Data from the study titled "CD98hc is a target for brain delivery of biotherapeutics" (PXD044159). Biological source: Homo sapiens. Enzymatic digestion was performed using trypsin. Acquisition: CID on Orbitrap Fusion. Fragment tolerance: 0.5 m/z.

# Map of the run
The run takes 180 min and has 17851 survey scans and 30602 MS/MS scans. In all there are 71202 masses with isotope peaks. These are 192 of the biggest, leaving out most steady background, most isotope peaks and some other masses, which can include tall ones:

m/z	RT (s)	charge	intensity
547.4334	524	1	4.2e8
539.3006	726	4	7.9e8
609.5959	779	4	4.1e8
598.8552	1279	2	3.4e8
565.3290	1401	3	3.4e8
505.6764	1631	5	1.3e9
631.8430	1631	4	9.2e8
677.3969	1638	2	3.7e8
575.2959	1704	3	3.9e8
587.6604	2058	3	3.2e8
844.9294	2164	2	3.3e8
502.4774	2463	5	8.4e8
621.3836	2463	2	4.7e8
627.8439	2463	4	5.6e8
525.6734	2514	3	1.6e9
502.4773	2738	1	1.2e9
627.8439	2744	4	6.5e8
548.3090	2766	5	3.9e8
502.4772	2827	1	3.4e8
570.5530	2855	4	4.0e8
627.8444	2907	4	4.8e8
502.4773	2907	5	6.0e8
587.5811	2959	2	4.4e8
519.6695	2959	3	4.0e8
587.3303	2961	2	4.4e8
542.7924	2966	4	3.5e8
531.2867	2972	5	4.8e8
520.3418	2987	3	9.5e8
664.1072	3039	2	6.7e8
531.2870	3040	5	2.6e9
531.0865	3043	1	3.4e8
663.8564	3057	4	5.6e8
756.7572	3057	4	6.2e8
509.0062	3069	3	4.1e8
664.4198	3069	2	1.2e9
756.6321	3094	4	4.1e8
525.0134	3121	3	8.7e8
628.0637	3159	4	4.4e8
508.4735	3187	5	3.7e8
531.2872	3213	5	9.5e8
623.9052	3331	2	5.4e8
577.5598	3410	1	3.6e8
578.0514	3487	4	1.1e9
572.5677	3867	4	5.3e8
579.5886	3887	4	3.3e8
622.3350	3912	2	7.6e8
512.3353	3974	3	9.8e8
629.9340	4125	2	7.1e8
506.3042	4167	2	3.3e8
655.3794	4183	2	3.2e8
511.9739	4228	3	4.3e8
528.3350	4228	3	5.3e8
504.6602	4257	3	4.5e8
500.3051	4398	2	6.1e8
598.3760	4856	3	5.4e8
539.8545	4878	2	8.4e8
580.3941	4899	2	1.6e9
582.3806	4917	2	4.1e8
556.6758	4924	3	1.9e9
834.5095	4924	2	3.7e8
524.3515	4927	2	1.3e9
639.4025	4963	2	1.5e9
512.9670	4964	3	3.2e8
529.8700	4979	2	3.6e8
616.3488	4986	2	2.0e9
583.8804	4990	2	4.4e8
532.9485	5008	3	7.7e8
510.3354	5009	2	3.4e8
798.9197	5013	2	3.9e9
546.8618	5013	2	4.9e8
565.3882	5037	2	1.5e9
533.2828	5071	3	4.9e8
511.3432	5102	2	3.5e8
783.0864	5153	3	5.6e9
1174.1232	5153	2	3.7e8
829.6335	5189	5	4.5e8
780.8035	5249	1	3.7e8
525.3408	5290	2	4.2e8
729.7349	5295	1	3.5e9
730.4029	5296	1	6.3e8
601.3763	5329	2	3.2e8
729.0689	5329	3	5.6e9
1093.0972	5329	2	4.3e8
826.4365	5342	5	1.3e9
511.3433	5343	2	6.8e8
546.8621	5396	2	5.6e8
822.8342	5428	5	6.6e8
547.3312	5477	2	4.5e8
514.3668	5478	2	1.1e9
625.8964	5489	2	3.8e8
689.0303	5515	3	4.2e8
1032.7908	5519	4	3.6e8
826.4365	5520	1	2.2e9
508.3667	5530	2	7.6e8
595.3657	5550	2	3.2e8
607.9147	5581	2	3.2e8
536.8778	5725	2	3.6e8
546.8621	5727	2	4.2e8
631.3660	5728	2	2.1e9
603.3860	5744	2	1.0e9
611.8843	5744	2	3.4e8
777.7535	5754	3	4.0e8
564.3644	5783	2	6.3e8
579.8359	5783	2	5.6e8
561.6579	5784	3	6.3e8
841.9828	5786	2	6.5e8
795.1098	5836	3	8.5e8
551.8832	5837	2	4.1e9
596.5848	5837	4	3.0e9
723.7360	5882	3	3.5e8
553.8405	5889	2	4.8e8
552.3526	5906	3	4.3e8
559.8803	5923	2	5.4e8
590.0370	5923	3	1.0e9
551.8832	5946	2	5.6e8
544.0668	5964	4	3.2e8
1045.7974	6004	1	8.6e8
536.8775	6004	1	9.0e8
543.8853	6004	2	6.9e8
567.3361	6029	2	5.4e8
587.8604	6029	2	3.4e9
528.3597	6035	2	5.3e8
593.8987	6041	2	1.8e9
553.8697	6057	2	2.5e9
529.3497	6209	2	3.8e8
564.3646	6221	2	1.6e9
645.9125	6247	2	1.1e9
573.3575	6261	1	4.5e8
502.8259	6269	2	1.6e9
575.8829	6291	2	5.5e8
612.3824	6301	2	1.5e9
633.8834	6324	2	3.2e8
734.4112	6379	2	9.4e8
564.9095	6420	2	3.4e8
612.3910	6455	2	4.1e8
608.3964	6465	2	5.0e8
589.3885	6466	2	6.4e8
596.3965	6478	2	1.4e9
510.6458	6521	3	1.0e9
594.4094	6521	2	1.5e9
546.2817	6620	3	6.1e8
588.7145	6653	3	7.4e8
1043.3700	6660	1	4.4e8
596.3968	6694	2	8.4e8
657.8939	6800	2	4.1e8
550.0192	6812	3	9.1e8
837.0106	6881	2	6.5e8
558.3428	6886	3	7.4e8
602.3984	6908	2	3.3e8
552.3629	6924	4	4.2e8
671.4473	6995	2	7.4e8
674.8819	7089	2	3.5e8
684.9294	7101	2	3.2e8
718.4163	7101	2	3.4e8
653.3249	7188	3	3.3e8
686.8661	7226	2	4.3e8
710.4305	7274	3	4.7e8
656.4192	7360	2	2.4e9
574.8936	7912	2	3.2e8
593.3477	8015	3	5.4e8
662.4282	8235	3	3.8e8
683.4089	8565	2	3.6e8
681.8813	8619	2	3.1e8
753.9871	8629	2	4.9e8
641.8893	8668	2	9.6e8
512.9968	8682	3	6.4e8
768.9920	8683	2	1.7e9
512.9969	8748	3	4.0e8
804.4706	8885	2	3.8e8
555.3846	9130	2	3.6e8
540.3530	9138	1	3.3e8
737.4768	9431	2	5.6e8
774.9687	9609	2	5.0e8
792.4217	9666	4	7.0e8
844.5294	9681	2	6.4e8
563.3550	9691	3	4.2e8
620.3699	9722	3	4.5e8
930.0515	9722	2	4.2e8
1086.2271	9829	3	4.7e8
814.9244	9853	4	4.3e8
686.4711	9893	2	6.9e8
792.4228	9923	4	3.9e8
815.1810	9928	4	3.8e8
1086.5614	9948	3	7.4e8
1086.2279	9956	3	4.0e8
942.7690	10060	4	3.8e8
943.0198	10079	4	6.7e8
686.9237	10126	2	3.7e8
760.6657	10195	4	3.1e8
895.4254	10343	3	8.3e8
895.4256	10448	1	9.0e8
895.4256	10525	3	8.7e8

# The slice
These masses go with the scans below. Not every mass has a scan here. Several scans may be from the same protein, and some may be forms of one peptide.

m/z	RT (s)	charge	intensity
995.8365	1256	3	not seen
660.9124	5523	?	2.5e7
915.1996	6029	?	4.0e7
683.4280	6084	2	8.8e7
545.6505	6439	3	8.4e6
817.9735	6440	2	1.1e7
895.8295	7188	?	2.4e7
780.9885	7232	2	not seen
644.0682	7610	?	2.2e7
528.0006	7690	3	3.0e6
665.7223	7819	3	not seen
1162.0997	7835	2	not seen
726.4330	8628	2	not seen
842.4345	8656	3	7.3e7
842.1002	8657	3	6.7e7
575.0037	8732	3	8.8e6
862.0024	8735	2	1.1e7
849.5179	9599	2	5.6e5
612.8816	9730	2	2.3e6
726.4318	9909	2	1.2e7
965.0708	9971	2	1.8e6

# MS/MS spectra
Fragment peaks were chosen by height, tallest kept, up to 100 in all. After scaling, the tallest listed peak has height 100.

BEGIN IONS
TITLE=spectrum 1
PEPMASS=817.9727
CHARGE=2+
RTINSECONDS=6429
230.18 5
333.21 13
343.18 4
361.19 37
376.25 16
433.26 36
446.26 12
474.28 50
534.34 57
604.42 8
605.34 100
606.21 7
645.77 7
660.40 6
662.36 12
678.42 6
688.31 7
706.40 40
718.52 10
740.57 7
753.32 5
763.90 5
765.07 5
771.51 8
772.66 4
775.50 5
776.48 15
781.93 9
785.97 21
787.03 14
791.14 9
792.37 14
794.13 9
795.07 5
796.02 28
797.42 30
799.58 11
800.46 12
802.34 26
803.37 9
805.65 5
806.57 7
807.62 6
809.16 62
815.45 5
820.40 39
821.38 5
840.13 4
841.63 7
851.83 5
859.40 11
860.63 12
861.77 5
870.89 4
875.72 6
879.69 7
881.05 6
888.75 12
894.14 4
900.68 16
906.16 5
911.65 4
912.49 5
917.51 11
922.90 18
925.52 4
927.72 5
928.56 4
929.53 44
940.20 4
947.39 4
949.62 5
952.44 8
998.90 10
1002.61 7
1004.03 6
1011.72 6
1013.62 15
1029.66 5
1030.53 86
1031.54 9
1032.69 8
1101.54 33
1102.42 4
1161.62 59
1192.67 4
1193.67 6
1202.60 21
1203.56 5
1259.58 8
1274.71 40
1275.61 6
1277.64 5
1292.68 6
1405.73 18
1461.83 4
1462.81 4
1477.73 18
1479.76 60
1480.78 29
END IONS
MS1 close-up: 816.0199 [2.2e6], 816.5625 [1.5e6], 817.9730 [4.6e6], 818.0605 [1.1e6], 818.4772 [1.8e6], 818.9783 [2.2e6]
First choice: [TMT6plex]-MIMTNPIATGK[TMT6plex], 99%
Protein: LIM and cysteine-rich domains protein 1 (LMCD1, Q9NZU5)
Peak identities: y4 or b3 = 605.34; y8 = 1030.53; p-H2O 2+ = 809.16; y9 = 1161.62; y3 = 534.34; b2 = 474.28; y7 = 929.53; y10 = 1274.71; b4 = 706.40; b5 = 820.40; b1 = 361.19; y2 = 433.26; b8 = 1101.54; y6-H2O = 797.42; b5-H2O = 802.34; b9 = 1202.60; y1 = 376.25; y8-NH3 or b7-NH3 = 1013.62; a5 = 792.37; a1 = 333.21; a2 = 446.26; b6 = 917.51; y5 = 718.52; y8 13C = 1031.54; b10 = 1259.58; b4-H2O = 688.31; y10 13C = 1275.61; a4 = 678.42; y6 = 815.45; y7-NH3 = 912.49; b5 13C = 821.38; b9 13C = 1203.56; b8 13C = 1102.42

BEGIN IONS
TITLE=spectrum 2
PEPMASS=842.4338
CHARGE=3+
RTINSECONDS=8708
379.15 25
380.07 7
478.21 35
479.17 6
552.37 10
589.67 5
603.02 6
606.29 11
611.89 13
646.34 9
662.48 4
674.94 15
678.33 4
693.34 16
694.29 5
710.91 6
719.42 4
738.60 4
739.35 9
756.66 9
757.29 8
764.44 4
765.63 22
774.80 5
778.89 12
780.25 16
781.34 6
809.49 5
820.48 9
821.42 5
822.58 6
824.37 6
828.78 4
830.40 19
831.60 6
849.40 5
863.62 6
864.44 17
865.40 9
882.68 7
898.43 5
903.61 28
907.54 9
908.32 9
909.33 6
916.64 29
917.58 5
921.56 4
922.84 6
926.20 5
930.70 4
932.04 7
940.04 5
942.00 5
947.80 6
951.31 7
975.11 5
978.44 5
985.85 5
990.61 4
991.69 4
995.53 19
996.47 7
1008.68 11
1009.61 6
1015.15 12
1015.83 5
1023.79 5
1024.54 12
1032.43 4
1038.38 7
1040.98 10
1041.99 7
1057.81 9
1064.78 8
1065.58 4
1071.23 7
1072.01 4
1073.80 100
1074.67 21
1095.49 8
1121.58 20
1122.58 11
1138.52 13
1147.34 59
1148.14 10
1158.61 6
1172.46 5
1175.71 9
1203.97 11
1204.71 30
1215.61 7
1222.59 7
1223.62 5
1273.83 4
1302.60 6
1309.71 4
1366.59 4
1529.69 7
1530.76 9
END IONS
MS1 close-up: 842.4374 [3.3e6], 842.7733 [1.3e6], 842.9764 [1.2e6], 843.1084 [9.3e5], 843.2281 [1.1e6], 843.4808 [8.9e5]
First choice: [TMT6plex]-LSFTSVGSITSGYSQSSQVFGR with an M+1 precursor, 90%
Protein: Neurofilament light polypeptide (NEFL, P07196)
Peak identities: b19 2+ = 1073.80; b20 2+ = 1147.34; y4 = 478.21; b10-H2O = 1204.71; b16 2+ = 916.64; y3 = 379.15; b13 2+ = 765.63; b9 = 1121.58; y9 = 995.53; b6 = 864.44; y6 = 693.34; y7 = 780.25; b12-H2O 2+ = 674.94; b10 2+ = 611.89; b18-H2O 2+ = 1015.15; b9 13C = 1122.58; y5 = 606.29; b16-H2O 2+ = 907.54; b21 2+ = 1175.71; b11-H2O 2+ = 646.34; b6 13C = 865.40; b19-H2O 2+ = 1064.78; b13 = 1529.69; b10 = 1222.59; y9 13C = 996.47; y3 13C = 380.07; y11 = 1215.61; y10 = 1158.61; y4 13C = 479.17; y7 13C = 781.34; y12 = 1302.60; y9-NH3 = 978.44; b10 13C = 1223.62; y6 13C = 694.29; b7 = 921.56; b4 = 678.33; b12 = 1366.59; b11 = 1309.71

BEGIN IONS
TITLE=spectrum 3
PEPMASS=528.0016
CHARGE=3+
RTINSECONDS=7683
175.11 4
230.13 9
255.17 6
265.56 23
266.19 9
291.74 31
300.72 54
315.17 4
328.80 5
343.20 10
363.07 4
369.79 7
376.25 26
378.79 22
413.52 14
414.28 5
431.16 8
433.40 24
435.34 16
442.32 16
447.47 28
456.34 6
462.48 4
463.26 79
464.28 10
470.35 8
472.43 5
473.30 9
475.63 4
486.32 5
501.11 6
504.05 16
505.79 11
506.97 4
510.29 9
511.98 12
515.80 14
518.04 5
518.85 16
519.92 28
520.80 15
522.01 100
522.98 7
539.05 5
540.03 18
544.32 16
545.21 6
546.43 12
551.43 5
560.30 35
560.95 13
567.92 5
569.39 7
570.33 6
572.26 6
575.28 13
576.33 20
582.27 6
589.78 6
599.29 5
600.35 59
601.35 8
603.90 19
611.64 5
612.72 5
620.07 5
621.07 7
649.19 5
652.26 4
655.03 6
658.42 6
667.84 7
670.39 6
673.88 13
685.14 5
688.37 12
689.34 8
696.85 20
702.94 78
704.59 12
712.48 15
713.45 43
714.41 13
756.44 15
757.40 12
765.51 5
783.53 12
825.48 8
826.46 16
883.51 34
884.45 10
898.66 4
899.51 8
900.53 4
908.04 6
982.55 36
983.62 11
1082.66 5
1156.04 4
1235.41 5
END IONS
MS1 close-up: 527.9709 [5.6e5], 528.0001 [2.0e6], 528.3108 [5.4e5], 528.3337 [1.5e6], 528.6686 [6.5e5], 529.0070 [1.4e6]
First choice: [TMT6plex]-IAWILGVHSK[TMT6plex], 99%
Protein: E3 ubiquitin-protein ligase TRIM22 (TRIM22, Q8IYM9)
Peak identities: p-H2O 3+ = 522.01; y2 = 463.26; y3 or b3 = 600.35; y3 2+ or b3 2+ = 300.72; b4 = 713.45; y7 or b7 = 982.55; b8 2+ = 560.30; b6 = 883.51; y1 = 376.25; b6-H2O 2+ = 433.40; y5 2+ = 378.79; b9 2+ = 603.90; b5 = 826.46; y6 2+ = 435.34; b6 2+ = 442.32; y5 = 756.44; b4 13C = 714.41; y2 13C = 464.28; b1 = 343.20; b6 13C = 884.45; a3 = 572.26; a1 = 315.17

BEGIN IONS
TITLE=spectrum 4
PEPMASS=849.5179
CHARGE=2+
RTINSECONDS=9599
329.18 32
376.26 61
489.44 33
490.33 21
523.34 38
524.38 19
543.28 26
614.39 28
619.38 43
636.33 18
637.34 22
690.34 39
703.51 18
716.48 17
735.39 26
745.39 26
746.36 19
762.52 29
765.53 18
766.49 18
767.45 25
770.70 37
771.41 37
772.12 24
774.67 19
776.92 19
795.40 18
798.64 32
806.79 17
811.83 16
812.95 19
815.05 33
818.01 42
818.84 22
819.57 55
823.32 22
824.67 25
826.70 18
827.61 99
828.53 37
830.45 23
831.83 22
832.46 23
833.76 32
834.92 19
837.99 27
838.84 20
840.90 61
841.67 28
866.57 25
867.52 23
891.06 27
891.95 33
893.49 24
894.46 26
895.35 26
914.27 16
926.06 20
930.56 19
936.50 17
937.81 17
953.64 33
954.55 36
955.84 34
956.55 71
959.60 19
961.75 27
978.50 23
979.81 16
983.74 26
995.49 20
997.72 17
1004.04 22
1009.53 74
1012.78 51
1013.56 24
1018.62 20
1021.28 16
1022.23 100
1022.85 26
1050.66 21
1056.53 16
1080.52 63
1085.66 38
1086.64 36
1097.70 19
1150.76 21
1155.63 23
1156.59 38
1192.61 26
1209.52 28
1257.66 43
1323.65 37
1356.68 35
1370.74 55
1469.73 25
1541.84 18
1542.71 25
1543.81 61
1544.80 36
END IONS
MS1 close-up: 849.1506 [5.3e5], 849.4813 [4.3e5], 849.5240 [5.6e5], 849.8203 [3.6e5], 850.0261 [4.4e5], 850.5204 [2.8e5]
First choice: [TMT6plex]-VLTAMSYTILK[TMT6plex], 90%
Protein: USP6 N-terminal-like protein (USP6NL, Q92738)
Peak identities: p-H2O 2+ = 840.90; y1 = 376.26; y6 = 953.64; y2 = 489.44; b1 = 329.18; b9 = 1209.52; b4 = 614.39; b5 = 745.39; b3 = 543.28; y5 = 866.57; y8 = 1155.63; b6 = 832.46; b7 = 995.49; y4 = 703.51

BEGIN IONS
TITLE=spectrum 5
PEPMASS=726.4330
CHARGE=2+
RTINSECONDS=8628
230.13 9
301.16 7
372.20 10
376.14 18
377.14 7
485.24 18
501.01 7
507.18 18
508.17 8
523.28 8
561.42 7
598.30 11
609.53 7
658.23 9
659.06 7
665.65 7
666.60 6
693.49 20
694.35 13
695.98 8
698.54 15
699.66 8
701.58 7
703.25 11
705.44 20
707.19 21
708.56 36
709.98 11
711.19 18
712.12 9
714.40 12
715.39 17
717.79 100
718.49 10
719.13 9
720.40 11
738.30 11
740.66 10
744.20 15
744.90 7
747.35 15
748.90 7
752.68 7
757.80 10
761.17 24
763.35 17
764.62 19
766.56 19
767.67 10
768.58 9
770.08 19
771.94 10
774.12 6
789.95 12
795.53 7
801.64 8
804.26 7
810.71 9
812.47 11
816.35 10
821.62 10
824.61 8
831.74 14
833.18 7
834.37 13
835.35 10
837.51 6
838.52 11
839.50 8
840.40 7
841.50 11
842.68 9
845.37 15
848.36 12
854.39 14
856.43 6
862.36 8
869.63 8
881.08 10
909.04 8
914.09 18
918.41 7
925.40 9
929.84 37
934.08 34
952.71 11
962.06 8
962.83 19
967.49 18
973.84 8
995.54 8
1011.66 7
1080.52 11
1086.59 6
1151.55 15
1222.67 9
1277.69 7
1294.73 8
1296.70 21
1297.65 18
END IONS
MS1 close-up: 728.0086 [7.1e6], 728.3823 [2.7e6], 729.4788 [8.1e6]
First choice: [TMT6plex]-AALIIQQYFR, 99%
Protein: Unconventional myosin-Vc (MYO5C, Q9NQX4)
Peak identities: p-H2O 2+ = 717.79; b5-H2O = 693.49; b3 or y3 = 485.24; y7 or b7 = 967.49; y9 = 1151.55; y6 = 854.39; b4 = 598.30; y8 = 1080.52; b2 = 372.20; b1 = 301.16; b9 = 1277.69

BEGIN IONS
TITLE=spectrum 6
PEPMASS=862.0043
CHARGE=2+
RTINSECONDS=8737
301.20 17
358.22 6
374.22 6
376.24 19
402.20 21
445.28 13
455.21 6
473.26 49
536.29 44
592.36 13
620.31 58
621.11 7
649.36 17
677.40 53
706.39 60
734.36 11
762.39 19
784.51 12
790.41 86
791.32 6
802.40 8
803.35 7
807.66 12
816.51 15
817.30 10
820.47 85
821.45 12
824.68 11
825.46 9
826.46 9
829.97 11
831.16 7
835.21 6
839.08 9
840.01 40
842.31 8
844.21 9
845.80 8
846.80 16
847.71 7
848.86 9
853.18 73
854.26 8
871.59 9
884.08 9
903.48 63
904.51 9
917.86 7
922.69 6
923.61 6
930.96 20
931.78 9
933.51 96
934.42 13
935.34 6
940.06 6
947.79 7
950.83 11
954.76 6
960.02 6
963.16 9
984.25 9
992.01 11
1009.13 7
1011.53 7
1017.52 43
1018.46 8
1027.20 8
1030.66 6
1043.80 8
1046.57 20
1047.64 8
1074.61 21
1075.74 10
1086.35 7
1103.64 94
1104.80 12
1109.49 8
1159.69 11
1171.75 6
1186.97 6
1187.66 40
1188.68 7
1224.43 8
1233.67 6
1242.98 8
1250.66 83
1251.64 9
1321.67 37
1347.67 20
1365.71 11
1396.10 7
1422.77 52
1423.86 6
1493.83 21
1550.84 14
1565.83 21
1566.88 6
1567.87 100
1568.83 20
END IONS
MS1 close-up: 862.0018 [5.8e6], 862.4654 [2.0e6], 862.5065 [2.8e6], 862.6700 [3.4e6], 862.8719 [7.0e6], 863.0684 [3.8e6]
First choice: [TMT6plex]-ATAFGILNGLC[Carbamidomethyl]K[TMT6plex], 99%
Protein: Synaptic vesicle glycoprotein 2B (SV2B, Q7L1I2)
Peak identities: y6 = 933.51; y8 = 1103.64; b6 = 790.41; y5 = 820.47; y9 = 1250.66; p-H2O 2+ = 853.18; b7 = 903.48; y4 = 706.39; b4 = 620.31; b5 = 677.40; y11 = 1422.77; b3 = 473.26; y2 = 536.29; b8 = 1017.52; b10 = 1187.66; y10 = 1321.67; b2 = 402.20; b9 = 1074.61; y7 = 1046.57; b11 = 1347.67; y1 = 376.24; a6 = 762.39; b1 = 301.20; y3 = 649.36; a4 = 592.36; y6 13C = 934.42; a3 = 445.28; y8 13C = 1104.80; y5 13C = 821.45; a10 = 1159.69; b9 13C = 1075.74; y9 13C = 1251.64; b7 13C = 904.51; y7 13C = 1047.64; b8 13C = 1018.46; y5-H2O = 802.40; b10 13C = 1188.68; y1-H2O = 358.22; y11 13C = 1423.86; b6 13C = 791.32; a2 = 374.22; b3-H2O = 455.21; y9-NH3 = 1233.67

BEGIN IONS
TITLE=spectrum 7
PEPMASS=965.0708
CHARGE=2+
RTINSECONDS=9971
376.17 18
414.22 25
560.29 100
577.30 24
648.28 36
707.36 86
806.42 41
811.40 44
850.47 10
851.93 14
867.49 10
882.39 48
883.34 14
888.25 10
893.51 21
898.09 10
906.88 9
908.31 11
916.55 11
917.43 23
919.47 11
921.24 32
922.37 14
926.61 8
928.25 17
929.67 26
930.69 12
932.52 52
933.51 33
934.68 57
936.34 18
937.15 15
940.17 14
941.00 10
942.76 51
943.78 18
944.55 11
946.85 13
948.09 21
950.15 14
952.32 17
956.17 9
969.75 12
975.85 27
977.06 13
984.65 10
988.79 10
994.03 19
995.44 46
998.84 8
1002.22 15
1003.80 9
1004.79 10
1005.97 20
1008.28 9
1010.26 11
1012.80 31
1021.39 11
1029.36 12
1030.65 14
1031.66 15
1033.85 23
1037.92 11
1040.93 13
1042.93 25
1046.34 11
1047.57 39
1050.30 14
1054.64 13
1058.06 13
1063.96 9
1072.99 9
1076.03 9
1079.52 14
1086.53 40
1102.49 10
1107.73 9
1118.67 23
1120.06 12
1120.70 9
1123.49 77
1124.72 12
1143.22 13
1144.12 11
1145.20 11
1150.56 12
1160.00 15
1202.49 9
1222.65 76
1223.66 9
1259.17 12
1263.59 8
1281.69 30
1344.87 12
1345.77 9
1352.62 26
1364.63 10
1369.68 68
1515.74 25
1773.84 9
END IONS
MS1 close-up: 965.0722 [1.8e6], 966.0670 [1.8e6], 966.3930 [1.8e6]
First choice: [TMT6plex]-AIYAYALQVFPSK[TMT6plex], 99%
Protein: Pre-mRNA-processing factor 6 (PRPF6, O94906)
Peak identities: y3 = 560.29; y4 = 707.36; b8 = 1123.49; b9 = 1222.65; b10 = 1369.68; y6 = 934.68; b6 = 882.39; b7 = 995.44; b5 = 811.40; y5 = 806.42; y7 = 1047.57; b4 = 648.28; y9 = 1281.69; y10 = 1352.62; y11 = 1515.74; b2 = 414.22; b3 = 577.30; y6-NH3 = 917.43; y8 = 1118.67; y1 = 376.17; b6 13C = 883.34; b9 13C = 1223.66; p-H2O 2+ = 956.17

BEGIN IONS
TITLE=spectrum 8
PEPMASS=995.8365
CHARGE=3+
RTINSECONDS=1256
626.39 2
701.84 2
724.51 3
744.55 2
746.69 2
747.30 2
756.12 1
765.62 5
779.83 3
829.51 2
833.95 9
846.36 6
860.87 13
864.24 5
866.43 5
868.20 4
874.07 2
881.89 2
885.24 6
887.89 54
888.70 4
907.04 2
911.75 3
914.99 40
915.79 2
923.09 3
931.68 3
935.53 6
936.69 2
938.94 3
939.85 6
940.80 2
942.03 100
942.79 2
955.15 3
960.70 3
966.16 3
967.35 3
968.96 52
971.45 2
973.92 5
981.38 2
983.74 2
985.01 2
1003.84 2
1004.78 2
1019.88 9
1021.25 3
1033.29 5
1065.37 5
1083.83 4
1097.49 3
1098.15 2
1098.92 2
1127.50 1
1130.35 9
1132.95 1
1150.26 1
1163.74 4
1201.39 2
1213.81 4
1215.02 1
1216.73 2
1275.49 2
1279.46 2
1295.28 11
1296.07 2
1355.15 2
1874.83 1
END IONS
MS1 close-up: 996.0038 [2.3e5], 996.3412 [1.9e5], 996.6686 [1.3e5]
First choice: unidentified

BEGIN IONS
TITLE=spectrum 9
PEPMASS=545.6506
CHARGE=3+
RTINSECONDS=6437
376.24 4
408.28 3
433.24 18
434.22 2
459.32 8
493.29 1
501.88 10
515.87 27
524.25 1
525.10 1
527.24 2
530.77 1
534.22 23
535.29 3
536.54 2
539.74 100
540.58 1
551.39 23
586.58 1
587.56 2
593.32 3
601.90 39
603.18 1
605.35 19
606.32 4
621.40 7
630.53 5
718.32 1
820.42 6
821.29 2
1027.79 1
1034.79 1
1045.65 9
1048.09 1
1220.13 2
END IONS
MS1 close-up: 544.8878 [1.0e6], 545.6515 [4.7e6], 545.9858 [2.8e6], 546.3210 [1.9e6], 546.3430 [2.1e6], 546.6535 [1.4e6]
The same neutral mass as scan 1, at another charge and at about the same time. Shared peaks include that scan's b5, y1, y2 and y3.
First choice: [TMT6plex]-MIMTNPIATGK[TMT6plex], 99%
Protein: LIM and cysteine-rich domains protein 1 (LMCD1, Q9NZU5)
Peak identities: p-H2O 3+ = 539.74; b9 2+ = 601.90; b7 2+ or y8 2+ = 515.87; y3 = 534.22; b8 2+ = 551.39; y4 or b3 = 605.35; y2 = 433.24; b6 2+ = 459.32; b10-H2O 2+ = 621.40; b5 = 820.42; b10 2+ = 630.53; y1 = 376.24; y3 13C = 535.29; y6 2+ = 408.28; y2 13C = 434.22; b5 13C = 821.29

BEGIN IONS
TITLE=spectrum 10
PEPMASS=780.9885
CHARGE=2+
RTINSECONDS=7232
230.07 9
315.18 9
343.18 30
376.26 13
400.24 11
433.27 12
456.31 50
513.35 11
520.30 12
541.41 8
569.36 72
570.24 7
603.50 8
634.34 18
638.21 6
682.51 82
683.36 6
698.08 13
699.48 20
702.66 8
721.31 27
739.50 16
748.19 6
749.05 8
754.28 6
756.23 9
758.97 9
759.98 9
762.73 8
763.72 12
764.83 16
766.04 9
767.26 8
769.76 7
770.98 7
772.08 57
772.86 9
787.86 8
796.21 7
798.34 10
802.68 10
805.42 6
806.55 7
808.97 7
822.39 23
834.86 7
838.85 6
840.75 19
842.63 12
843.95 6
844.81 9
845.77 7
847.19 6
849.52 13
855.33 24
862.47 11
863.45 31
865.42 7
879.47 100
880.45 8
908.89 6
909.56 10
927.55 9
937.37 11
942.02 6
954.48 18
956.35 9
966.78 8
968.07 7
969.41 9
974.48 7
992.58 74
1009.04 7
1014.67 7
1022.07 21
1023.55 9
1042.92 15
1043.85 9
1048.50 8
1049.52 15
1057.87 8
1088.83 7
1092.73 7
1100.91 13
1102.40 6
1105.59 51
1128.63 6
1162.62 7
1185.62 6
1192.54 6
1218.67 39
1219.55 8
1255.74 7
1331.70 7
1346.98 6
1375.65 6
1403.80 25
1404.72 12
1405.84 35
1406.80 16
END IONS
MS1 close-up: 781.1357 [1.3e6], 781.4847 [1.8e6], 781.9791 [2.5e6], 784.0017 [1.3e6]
First choice: [TMT6plex]-LLLLGTSNSGK[TMT6plex], 99%
Protein: Guanine nucleotide-binding protein G(z) subunit alpha (GNAZ, P19086)
Peak identities: y7 = 879.47; b4 = 682.51; y8 = 992.58; b3 = 569.36; p-H2O 2+ = 772.08; y9 = 1105.59; b2 = 456.31; y10 = 1218.67; b1 = 343.18; y5 = 721.31; y6 = 822.39; y4 = 634.34; b5 = 739.50; y1 = 376.26; y3 = 520.30; y2 = 433.27; y7-NH3 = 862.47; b7-H2O = 909.56; b7 = 927.55; a1 = 315.18; b8-H2O = 1023.55; a3 = 541.41; y10 13C = 1219.55; y7 13C = 880.45; y8-H2O = 974.48; b3 13C = 570.24; b9 = 1128.63; b4 13C = 683.36; y6-NH3 = 805.42; b10 = 1185.62

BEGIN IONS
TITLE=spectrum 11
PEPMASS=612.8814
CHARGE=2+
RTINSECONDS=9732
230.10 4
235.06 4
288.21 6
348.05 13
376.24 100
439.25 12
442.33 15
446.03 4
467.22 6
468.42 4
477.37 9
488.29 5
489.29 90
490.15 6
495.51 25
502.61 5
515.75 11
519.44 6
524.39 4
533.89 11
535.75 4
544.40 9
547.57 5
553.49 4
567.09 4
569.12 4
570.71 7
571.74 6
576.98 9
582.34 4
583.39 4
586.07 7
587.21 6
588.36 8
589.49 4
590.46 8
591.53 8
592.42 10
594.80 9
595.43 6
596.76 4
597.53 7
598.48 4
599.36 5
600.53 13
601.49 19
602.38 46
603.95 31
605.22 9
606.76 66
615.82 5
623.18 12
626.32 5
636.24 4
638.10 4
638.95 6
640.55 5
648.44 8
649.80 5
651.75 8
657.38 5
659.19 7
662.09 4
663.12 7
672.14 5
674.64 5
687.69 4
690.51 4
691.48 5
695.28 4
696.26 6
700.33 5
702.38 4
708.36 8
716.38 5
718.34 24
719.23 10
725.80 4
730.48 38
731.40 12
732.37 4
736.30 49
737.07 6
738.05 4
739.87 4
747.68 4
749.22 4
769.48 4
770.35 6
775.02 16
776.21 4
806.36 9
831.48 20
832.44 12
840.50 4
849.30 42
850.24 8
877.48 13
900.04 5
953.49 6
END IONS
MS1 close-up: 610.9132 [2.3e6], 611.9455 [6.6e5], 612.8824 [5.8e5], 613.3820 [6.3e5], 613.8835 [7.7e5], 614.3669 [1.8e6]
First choice: SFLFQLLK[TMT6plex], 99%
Protein: Cyclin-dependent kinase 5 (CDK5, Q00535)
Peak identities: y1 = 376.24; y2 = 489.29; b6 = 736.30; y3 = 602.38; b7 = 849.30; y4 = 730.48; p-H2O 2+ = 603.95; b6-H2O = 718.34; b7-H2O = 831.48; b3 = 348.05; y5 = 877.48; b7-H2O 13C = 832.44; y4 13C = 731.40; y5 2+ = 439.25; b5 = 623.18; b6-H2O 13C = 719.23; b5-H2O = 605.22; b7 13C = 850.24; y2 13C = 490.15; b2 = 235.06

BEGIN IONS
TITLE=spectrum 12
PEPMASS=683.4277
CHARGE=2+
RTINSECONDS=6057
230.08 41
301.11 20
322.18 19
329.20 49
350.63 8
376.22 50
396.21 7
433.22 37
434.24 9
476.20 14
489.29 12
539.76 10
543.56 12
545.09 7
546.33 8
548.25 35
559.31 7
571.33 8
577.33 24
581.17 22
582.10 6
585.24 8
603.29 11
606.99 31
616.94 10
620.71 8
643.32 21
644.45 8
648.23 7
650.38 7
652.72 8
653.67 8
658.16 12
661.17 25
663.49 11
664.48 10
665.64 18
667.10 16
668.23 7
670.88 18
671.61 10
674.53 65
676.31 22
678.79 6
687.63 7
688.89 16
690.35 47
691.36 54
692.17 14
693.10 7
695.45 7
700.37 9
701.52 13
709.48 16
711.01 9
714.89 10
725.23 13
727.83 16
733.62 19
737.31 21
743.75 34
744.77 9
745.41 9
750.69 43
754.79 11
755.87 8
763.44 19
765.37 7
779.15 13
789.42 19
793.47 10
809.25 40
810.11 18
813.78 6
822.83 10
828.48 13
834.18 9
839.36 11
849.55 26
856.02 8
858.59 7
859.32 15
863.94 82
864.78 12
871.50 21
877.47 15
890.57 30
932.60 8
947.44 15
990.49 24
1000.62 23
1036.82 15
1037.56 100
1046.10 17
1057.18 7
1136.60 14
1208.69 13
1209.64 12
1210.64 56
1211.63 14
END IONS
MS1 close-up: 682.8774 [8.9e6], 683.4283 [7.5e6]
First choice: [TMT6plex]-VFTVSNIK[TMT6plex], 99%
Protein: Synaptic vesicle glycoprotein 2B (SV2B, Q7L1I2)
Peak identities: y7 = 1037.56; p-H2O 2+ = 674.53; y1 = 376.22; b1 = 329.20; y4 = 690.35; y6 = 890.57; b3 = 577.33; b7 = 990.49; b4 = 676.31; a1 = 301.11; y5 = 789.42; b5 = 763.44; b6 = 877.47; b2 = 476.20; y2 = 489.29; y3 = 603.29; b5-H2O = 745.41; b3-H2O = 559.31

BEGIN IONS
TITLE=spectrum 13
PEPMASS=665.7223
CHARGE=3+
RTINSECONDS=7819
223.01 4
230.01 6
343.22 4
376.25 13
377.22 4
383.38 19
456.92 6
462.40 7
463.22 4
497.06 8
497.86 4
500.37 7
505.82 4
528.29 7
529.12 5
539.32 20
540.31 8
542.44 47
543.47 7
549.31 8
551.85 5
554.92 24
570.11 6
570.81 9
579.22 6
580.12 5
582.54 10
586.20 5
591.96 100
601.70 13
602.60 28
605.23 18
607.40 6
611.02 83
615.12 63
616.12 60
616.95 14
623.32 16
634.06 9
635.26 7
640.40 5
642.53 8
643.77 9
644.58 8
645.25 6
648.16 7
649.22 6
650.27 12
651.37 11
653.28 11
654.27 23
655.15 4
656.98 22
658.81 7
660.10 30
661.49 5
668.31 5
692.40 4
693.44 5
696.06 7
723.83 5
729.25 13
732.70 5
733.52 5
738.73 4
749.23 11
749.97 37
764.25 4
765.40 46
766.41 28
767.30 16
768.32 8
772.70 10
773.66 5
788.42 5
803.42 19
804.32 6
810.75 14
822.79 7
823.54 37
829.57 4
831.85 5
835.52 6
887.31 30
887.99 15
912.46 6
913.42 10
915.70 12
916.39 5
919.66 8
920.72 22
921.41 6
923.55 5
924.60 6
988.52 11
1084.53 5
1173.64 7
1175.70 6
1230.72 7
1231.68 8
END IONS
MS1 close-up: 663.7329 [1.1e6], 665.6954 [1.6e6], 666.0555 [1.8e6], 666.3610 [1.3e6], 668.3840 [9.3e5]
First choice: [TMT6plex]-RIPLTIC[Carbamidomethyl]FPEYK[TMT6plex], 99%
Protein: Guanine nucleotide-binding protein G(z) subunit alpha (GNAZ, P19086)
Peak identities: b7 2+ = 542.44; y4 = 765.40; p-H2O 3+ = 660.10; y4 13C = 766.41; y2 = 539.32; y4 2+ = 383.38; b11 2+ or b5 = 810.75; y1 = 376.25; b10 2+ = 729.25; y3-H2O = 650.27; y10 2+ = 749.23; y8 2+ = 643.77; y2 13C = 540.31; b6 2+ = 462.40; b8 = 1230.72; y5 = 912.46; b6 = 923.55; y3 = 668.31; y1 13C = 377.22

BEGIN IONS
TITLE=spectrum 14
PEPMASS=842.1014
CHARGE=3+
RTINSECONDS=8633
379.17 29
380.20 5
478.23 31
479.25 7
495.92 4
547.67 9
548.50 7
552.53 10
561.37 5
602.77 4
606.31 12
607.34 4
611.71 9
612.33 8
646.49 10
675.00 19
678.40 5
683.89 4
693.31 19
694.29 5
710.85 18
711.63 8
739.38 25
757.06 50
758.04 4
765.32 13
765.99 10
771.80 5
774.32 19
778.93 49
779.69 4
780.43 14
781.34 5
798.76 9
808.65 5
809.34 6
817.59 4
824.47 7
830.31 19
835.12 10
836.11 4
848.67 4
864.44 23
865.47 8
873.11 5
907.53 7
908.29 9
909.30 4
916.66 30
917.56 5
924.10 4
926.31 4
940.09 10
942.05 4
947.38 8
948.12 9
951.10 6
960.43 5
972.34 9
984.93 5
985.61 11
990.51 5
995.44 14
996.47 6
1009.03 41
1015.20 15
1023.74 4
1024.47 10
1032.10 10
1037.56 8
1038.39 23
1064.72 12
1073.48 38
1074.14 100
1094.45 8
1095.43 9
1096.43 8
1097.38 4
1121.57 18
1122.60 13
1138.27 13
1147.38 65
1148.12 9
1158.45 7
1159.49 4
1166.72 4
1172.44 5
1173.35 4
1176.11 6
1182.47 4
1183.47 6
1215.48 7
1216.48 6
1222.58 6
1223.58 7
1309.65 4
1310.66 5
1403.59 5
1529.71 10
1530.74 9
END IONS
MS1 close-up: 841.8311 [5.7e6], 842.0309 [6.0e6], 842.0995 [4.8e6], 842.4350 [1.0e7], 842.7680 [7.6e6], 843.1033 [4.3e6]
First choice: [TMT6plex]-LSFTSVGSITSGYSQSSQVFGR, 99%
Protein: Neurofilament light polypeptide (NEFL, P07196)
Peak identities: b20 2+ = 1147.38; b19 2+ = 1073.48; y4 = 478.23; b16 2+ = 916.66; y3 = 379.17; b6 = 864.44; y6 = 693.31; b12-H2O 2+ = 675.00; b9 = 1121.57; b18-H2O 2+ = 1015.20; y7 = 780.43; y9 = 995.44; b5 or b13 2+ = 765.32; b9 13C = 1122.60; b20-H2O 2+ = 1138.27; y5 = 606.31; b19-H2O 2+ = 1064.72; b13 = 1529.71; b18 2+ = 1024.47; b11-H2O 2+ = 646.49; b13 13C = 1530.74; y8 = 908.29; b6 13C = 865.47; y10 = 1158.45; y11 = 1215.48; y4 13C = 479.25; y11 13C = 1216.48; b10 = 1222.58; y9 13C = 996.47; y7 13C = 781.34; y3 13C = 380.20; b8-H2O = 990.51; y6 13C = 694.29; y13 = 1403.59; b4 = 678.40; y10 13C = 1159.49; b11 = 1309.65; y8 13C = 909.30; y18 2+ = 924.10; b12 2+ = 683.89; y5 13C = 607.34

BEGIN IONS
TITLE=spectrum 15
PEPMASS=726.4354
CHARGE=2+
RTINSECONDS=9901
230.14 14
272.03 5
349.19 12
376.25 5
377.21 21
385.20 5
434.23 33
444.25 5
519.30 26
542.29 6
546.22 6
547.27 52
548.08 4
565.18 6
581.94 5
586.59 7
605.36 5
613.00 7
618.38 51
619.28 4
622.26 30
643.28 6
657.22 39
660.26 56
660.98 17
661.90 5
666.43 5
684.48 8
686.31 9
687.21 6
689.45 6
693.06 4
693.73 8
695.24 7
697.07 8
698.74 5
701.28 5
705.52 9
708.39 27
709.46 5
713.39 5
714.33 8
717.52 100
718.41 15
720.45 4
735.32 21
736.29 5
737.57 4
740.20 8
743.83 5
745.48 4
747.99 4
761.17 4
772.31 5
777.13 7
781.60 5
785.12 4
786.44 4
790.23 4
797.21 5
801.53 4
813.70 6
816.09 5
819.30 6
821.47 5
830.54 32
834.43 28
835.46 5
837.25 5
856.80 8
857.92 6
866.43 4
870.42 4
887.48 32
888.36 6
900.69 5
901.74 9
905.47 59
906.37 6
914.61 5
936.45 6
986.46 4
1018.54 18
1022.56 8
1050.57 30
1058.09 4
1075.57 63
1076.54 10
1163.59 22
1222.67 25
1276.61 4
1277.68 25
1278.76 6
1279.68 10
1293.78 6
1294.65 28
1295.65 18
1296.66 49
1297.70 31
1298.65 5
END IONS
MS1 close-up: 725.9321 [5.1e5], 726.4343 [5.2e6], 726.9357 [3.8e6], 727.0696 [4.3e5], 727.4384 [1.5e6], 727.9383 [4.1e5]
First choice: [TMT6plex]-FGIAVLGYLNR, 99%
Protein: Integrin alpha-2 (ITGA2, P17301)
Peak identities: p-H2O 2+ = 717.52; y10 = 1075.57; y8 = 905.47; b3 = 547.27; b4 = 618.38; b2 = 434.23; b7 = 887.48; b6 = 830.54; y5 = 622.26; b8 = 1050.57; y7 = 834.43; a3 = 519.30; b10 = 1277.68; b9 = 1163.59; b1 = 377.21; y6 = 735.32; y9 = 1018.54; a1 = 349.19; y10 13C = 1076.54; a8 = 1022.56; b10 13C = 1278.76; y8 13C = 906.37; a5 = 689.45; y4 = 565.18; y3-NH3 = 385.20; y7 13C = 835.46; y6 13C = 736.29; b4 13C = 619.28; b3 13C = 548.08

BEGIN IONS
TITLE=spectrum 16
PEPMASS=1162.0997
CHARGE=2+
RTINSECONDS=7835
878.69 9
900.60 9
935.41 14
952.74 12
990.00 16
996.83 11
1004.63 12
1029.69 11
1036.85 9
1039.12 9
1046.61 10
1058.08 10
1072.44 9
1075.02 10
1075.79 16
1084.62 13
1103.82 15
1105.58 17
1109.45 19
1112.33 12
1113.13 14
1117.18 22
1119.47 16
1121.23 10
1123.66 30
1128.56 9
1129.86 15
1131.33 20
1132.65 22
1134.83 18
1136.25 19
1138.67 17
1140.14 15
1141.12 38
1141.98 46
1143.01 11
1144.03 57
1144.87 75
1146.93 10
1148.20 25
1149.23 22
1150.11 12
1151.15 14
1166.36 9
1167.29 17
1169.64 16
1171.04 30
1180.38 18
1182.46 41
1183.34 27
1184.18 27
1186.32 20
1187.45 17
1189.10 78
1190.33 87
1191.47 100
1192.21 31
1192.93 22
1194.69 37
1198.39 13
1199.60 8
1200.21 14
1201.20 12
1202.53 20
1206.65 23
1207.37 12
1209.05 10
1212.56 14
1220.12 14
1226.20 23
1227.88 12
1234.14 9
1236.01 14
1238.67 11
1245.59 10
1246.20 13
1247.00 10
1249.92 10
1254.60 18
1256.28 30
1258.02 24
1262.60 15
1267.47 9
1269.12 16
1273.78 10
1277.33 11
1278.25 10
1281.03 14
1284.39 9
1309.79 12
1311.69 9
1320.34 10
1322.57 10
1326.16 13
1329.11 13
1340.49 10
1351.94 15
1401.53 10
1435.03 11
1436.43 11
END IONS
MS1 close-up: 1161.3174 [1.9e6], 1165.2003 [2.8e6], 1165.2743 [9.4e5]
First choice: no peptide assigned

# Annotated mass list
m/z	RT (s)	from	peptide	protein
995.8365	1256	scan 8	unassigned	-
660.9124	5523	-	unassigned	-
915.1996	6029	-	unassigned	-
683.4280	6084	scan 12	[TMT6plex]-VFTVSNIK[TMT6plex]	SV2B
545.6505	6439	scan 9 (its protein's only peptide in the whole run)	[TMT6plex]-MIMTNPIATGK[TMT6plex]	LMCD1 (rests on one peptide)
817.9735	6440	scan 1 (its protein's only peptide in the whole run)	[TMT6plex]-MIMTNPIATGK[TMT6plex]	LMCD1 (rests on one peptide)
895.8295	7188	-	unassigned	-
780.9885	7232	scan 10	[TMT6plex]-LLLLGTSNSGK[TMT6plex]	GNAZ
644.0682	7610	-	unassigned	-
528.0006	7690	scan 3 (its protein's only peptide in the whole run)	[TMT6plex]-IAWILGVHSK[TMT6plex]	TRIM22 (rests on one peptide)
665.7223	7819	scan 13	[TMT6plex]-RIPLTIC[Carbamidomethyl]FPEYK[TMT6plex]	GNAZ
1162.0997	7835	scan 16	unassigned	-
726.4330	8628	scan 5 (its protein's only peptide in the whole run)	[TMT6plex]-AALIIQQYFR	MYO5C (rests on one peptide)
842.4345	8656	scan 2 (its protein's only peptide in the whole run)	[TMT6plex]-LSFTSVGSITSGYSQSSQVFGR with an M+1 precursor	NEFL (rests on one peptide)
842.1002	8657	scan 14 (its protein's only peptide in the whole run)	[TMT6plex]-LSFTSVGSITSGYSQSSQVFGR	NEFL (rests on one peptide)
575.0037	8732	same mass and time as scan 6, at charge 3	[TMT6plex]-ATAFGILNGLC[Carbamidomethyl]K[TMT6plex]	SV2B
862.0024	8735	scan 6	[TMT6plex]-ATAFGILNGLC[Carbamidomethyl]K[TMT6plex]	SV2B
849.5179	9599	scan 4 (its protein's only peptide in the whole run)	[TMT6plex]-VLTAMSYTILK[TMT6plex]	USP6NL (rests on one peptide)
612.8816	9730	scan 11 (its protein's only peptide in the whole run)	SFLFQLLK[TMT6plex]	CDK5 (rests on one peptide)
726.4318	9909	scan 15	[TMT6plex]-FGIAVLGYLNR	ITGA2
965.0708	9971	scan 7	[TMT6plex]-AIYAYALQVFPSK[TMT6plex]	PRPF6

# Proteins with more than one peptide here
- Scans 6 and 12: 2 peptides of Synaptic vesicle glycoprotein 2B (SV2B, Q7L1I2). These scans cover residues 334-341 and 624-635 of its 683 residues.
- Scans 10 and 13: 2 peptides of Guanine nucleotide-binding protein G(z) subunit alpha (GNAZ, P19086). These scans cover residues 36-46 and 281-292 of its 355 residues.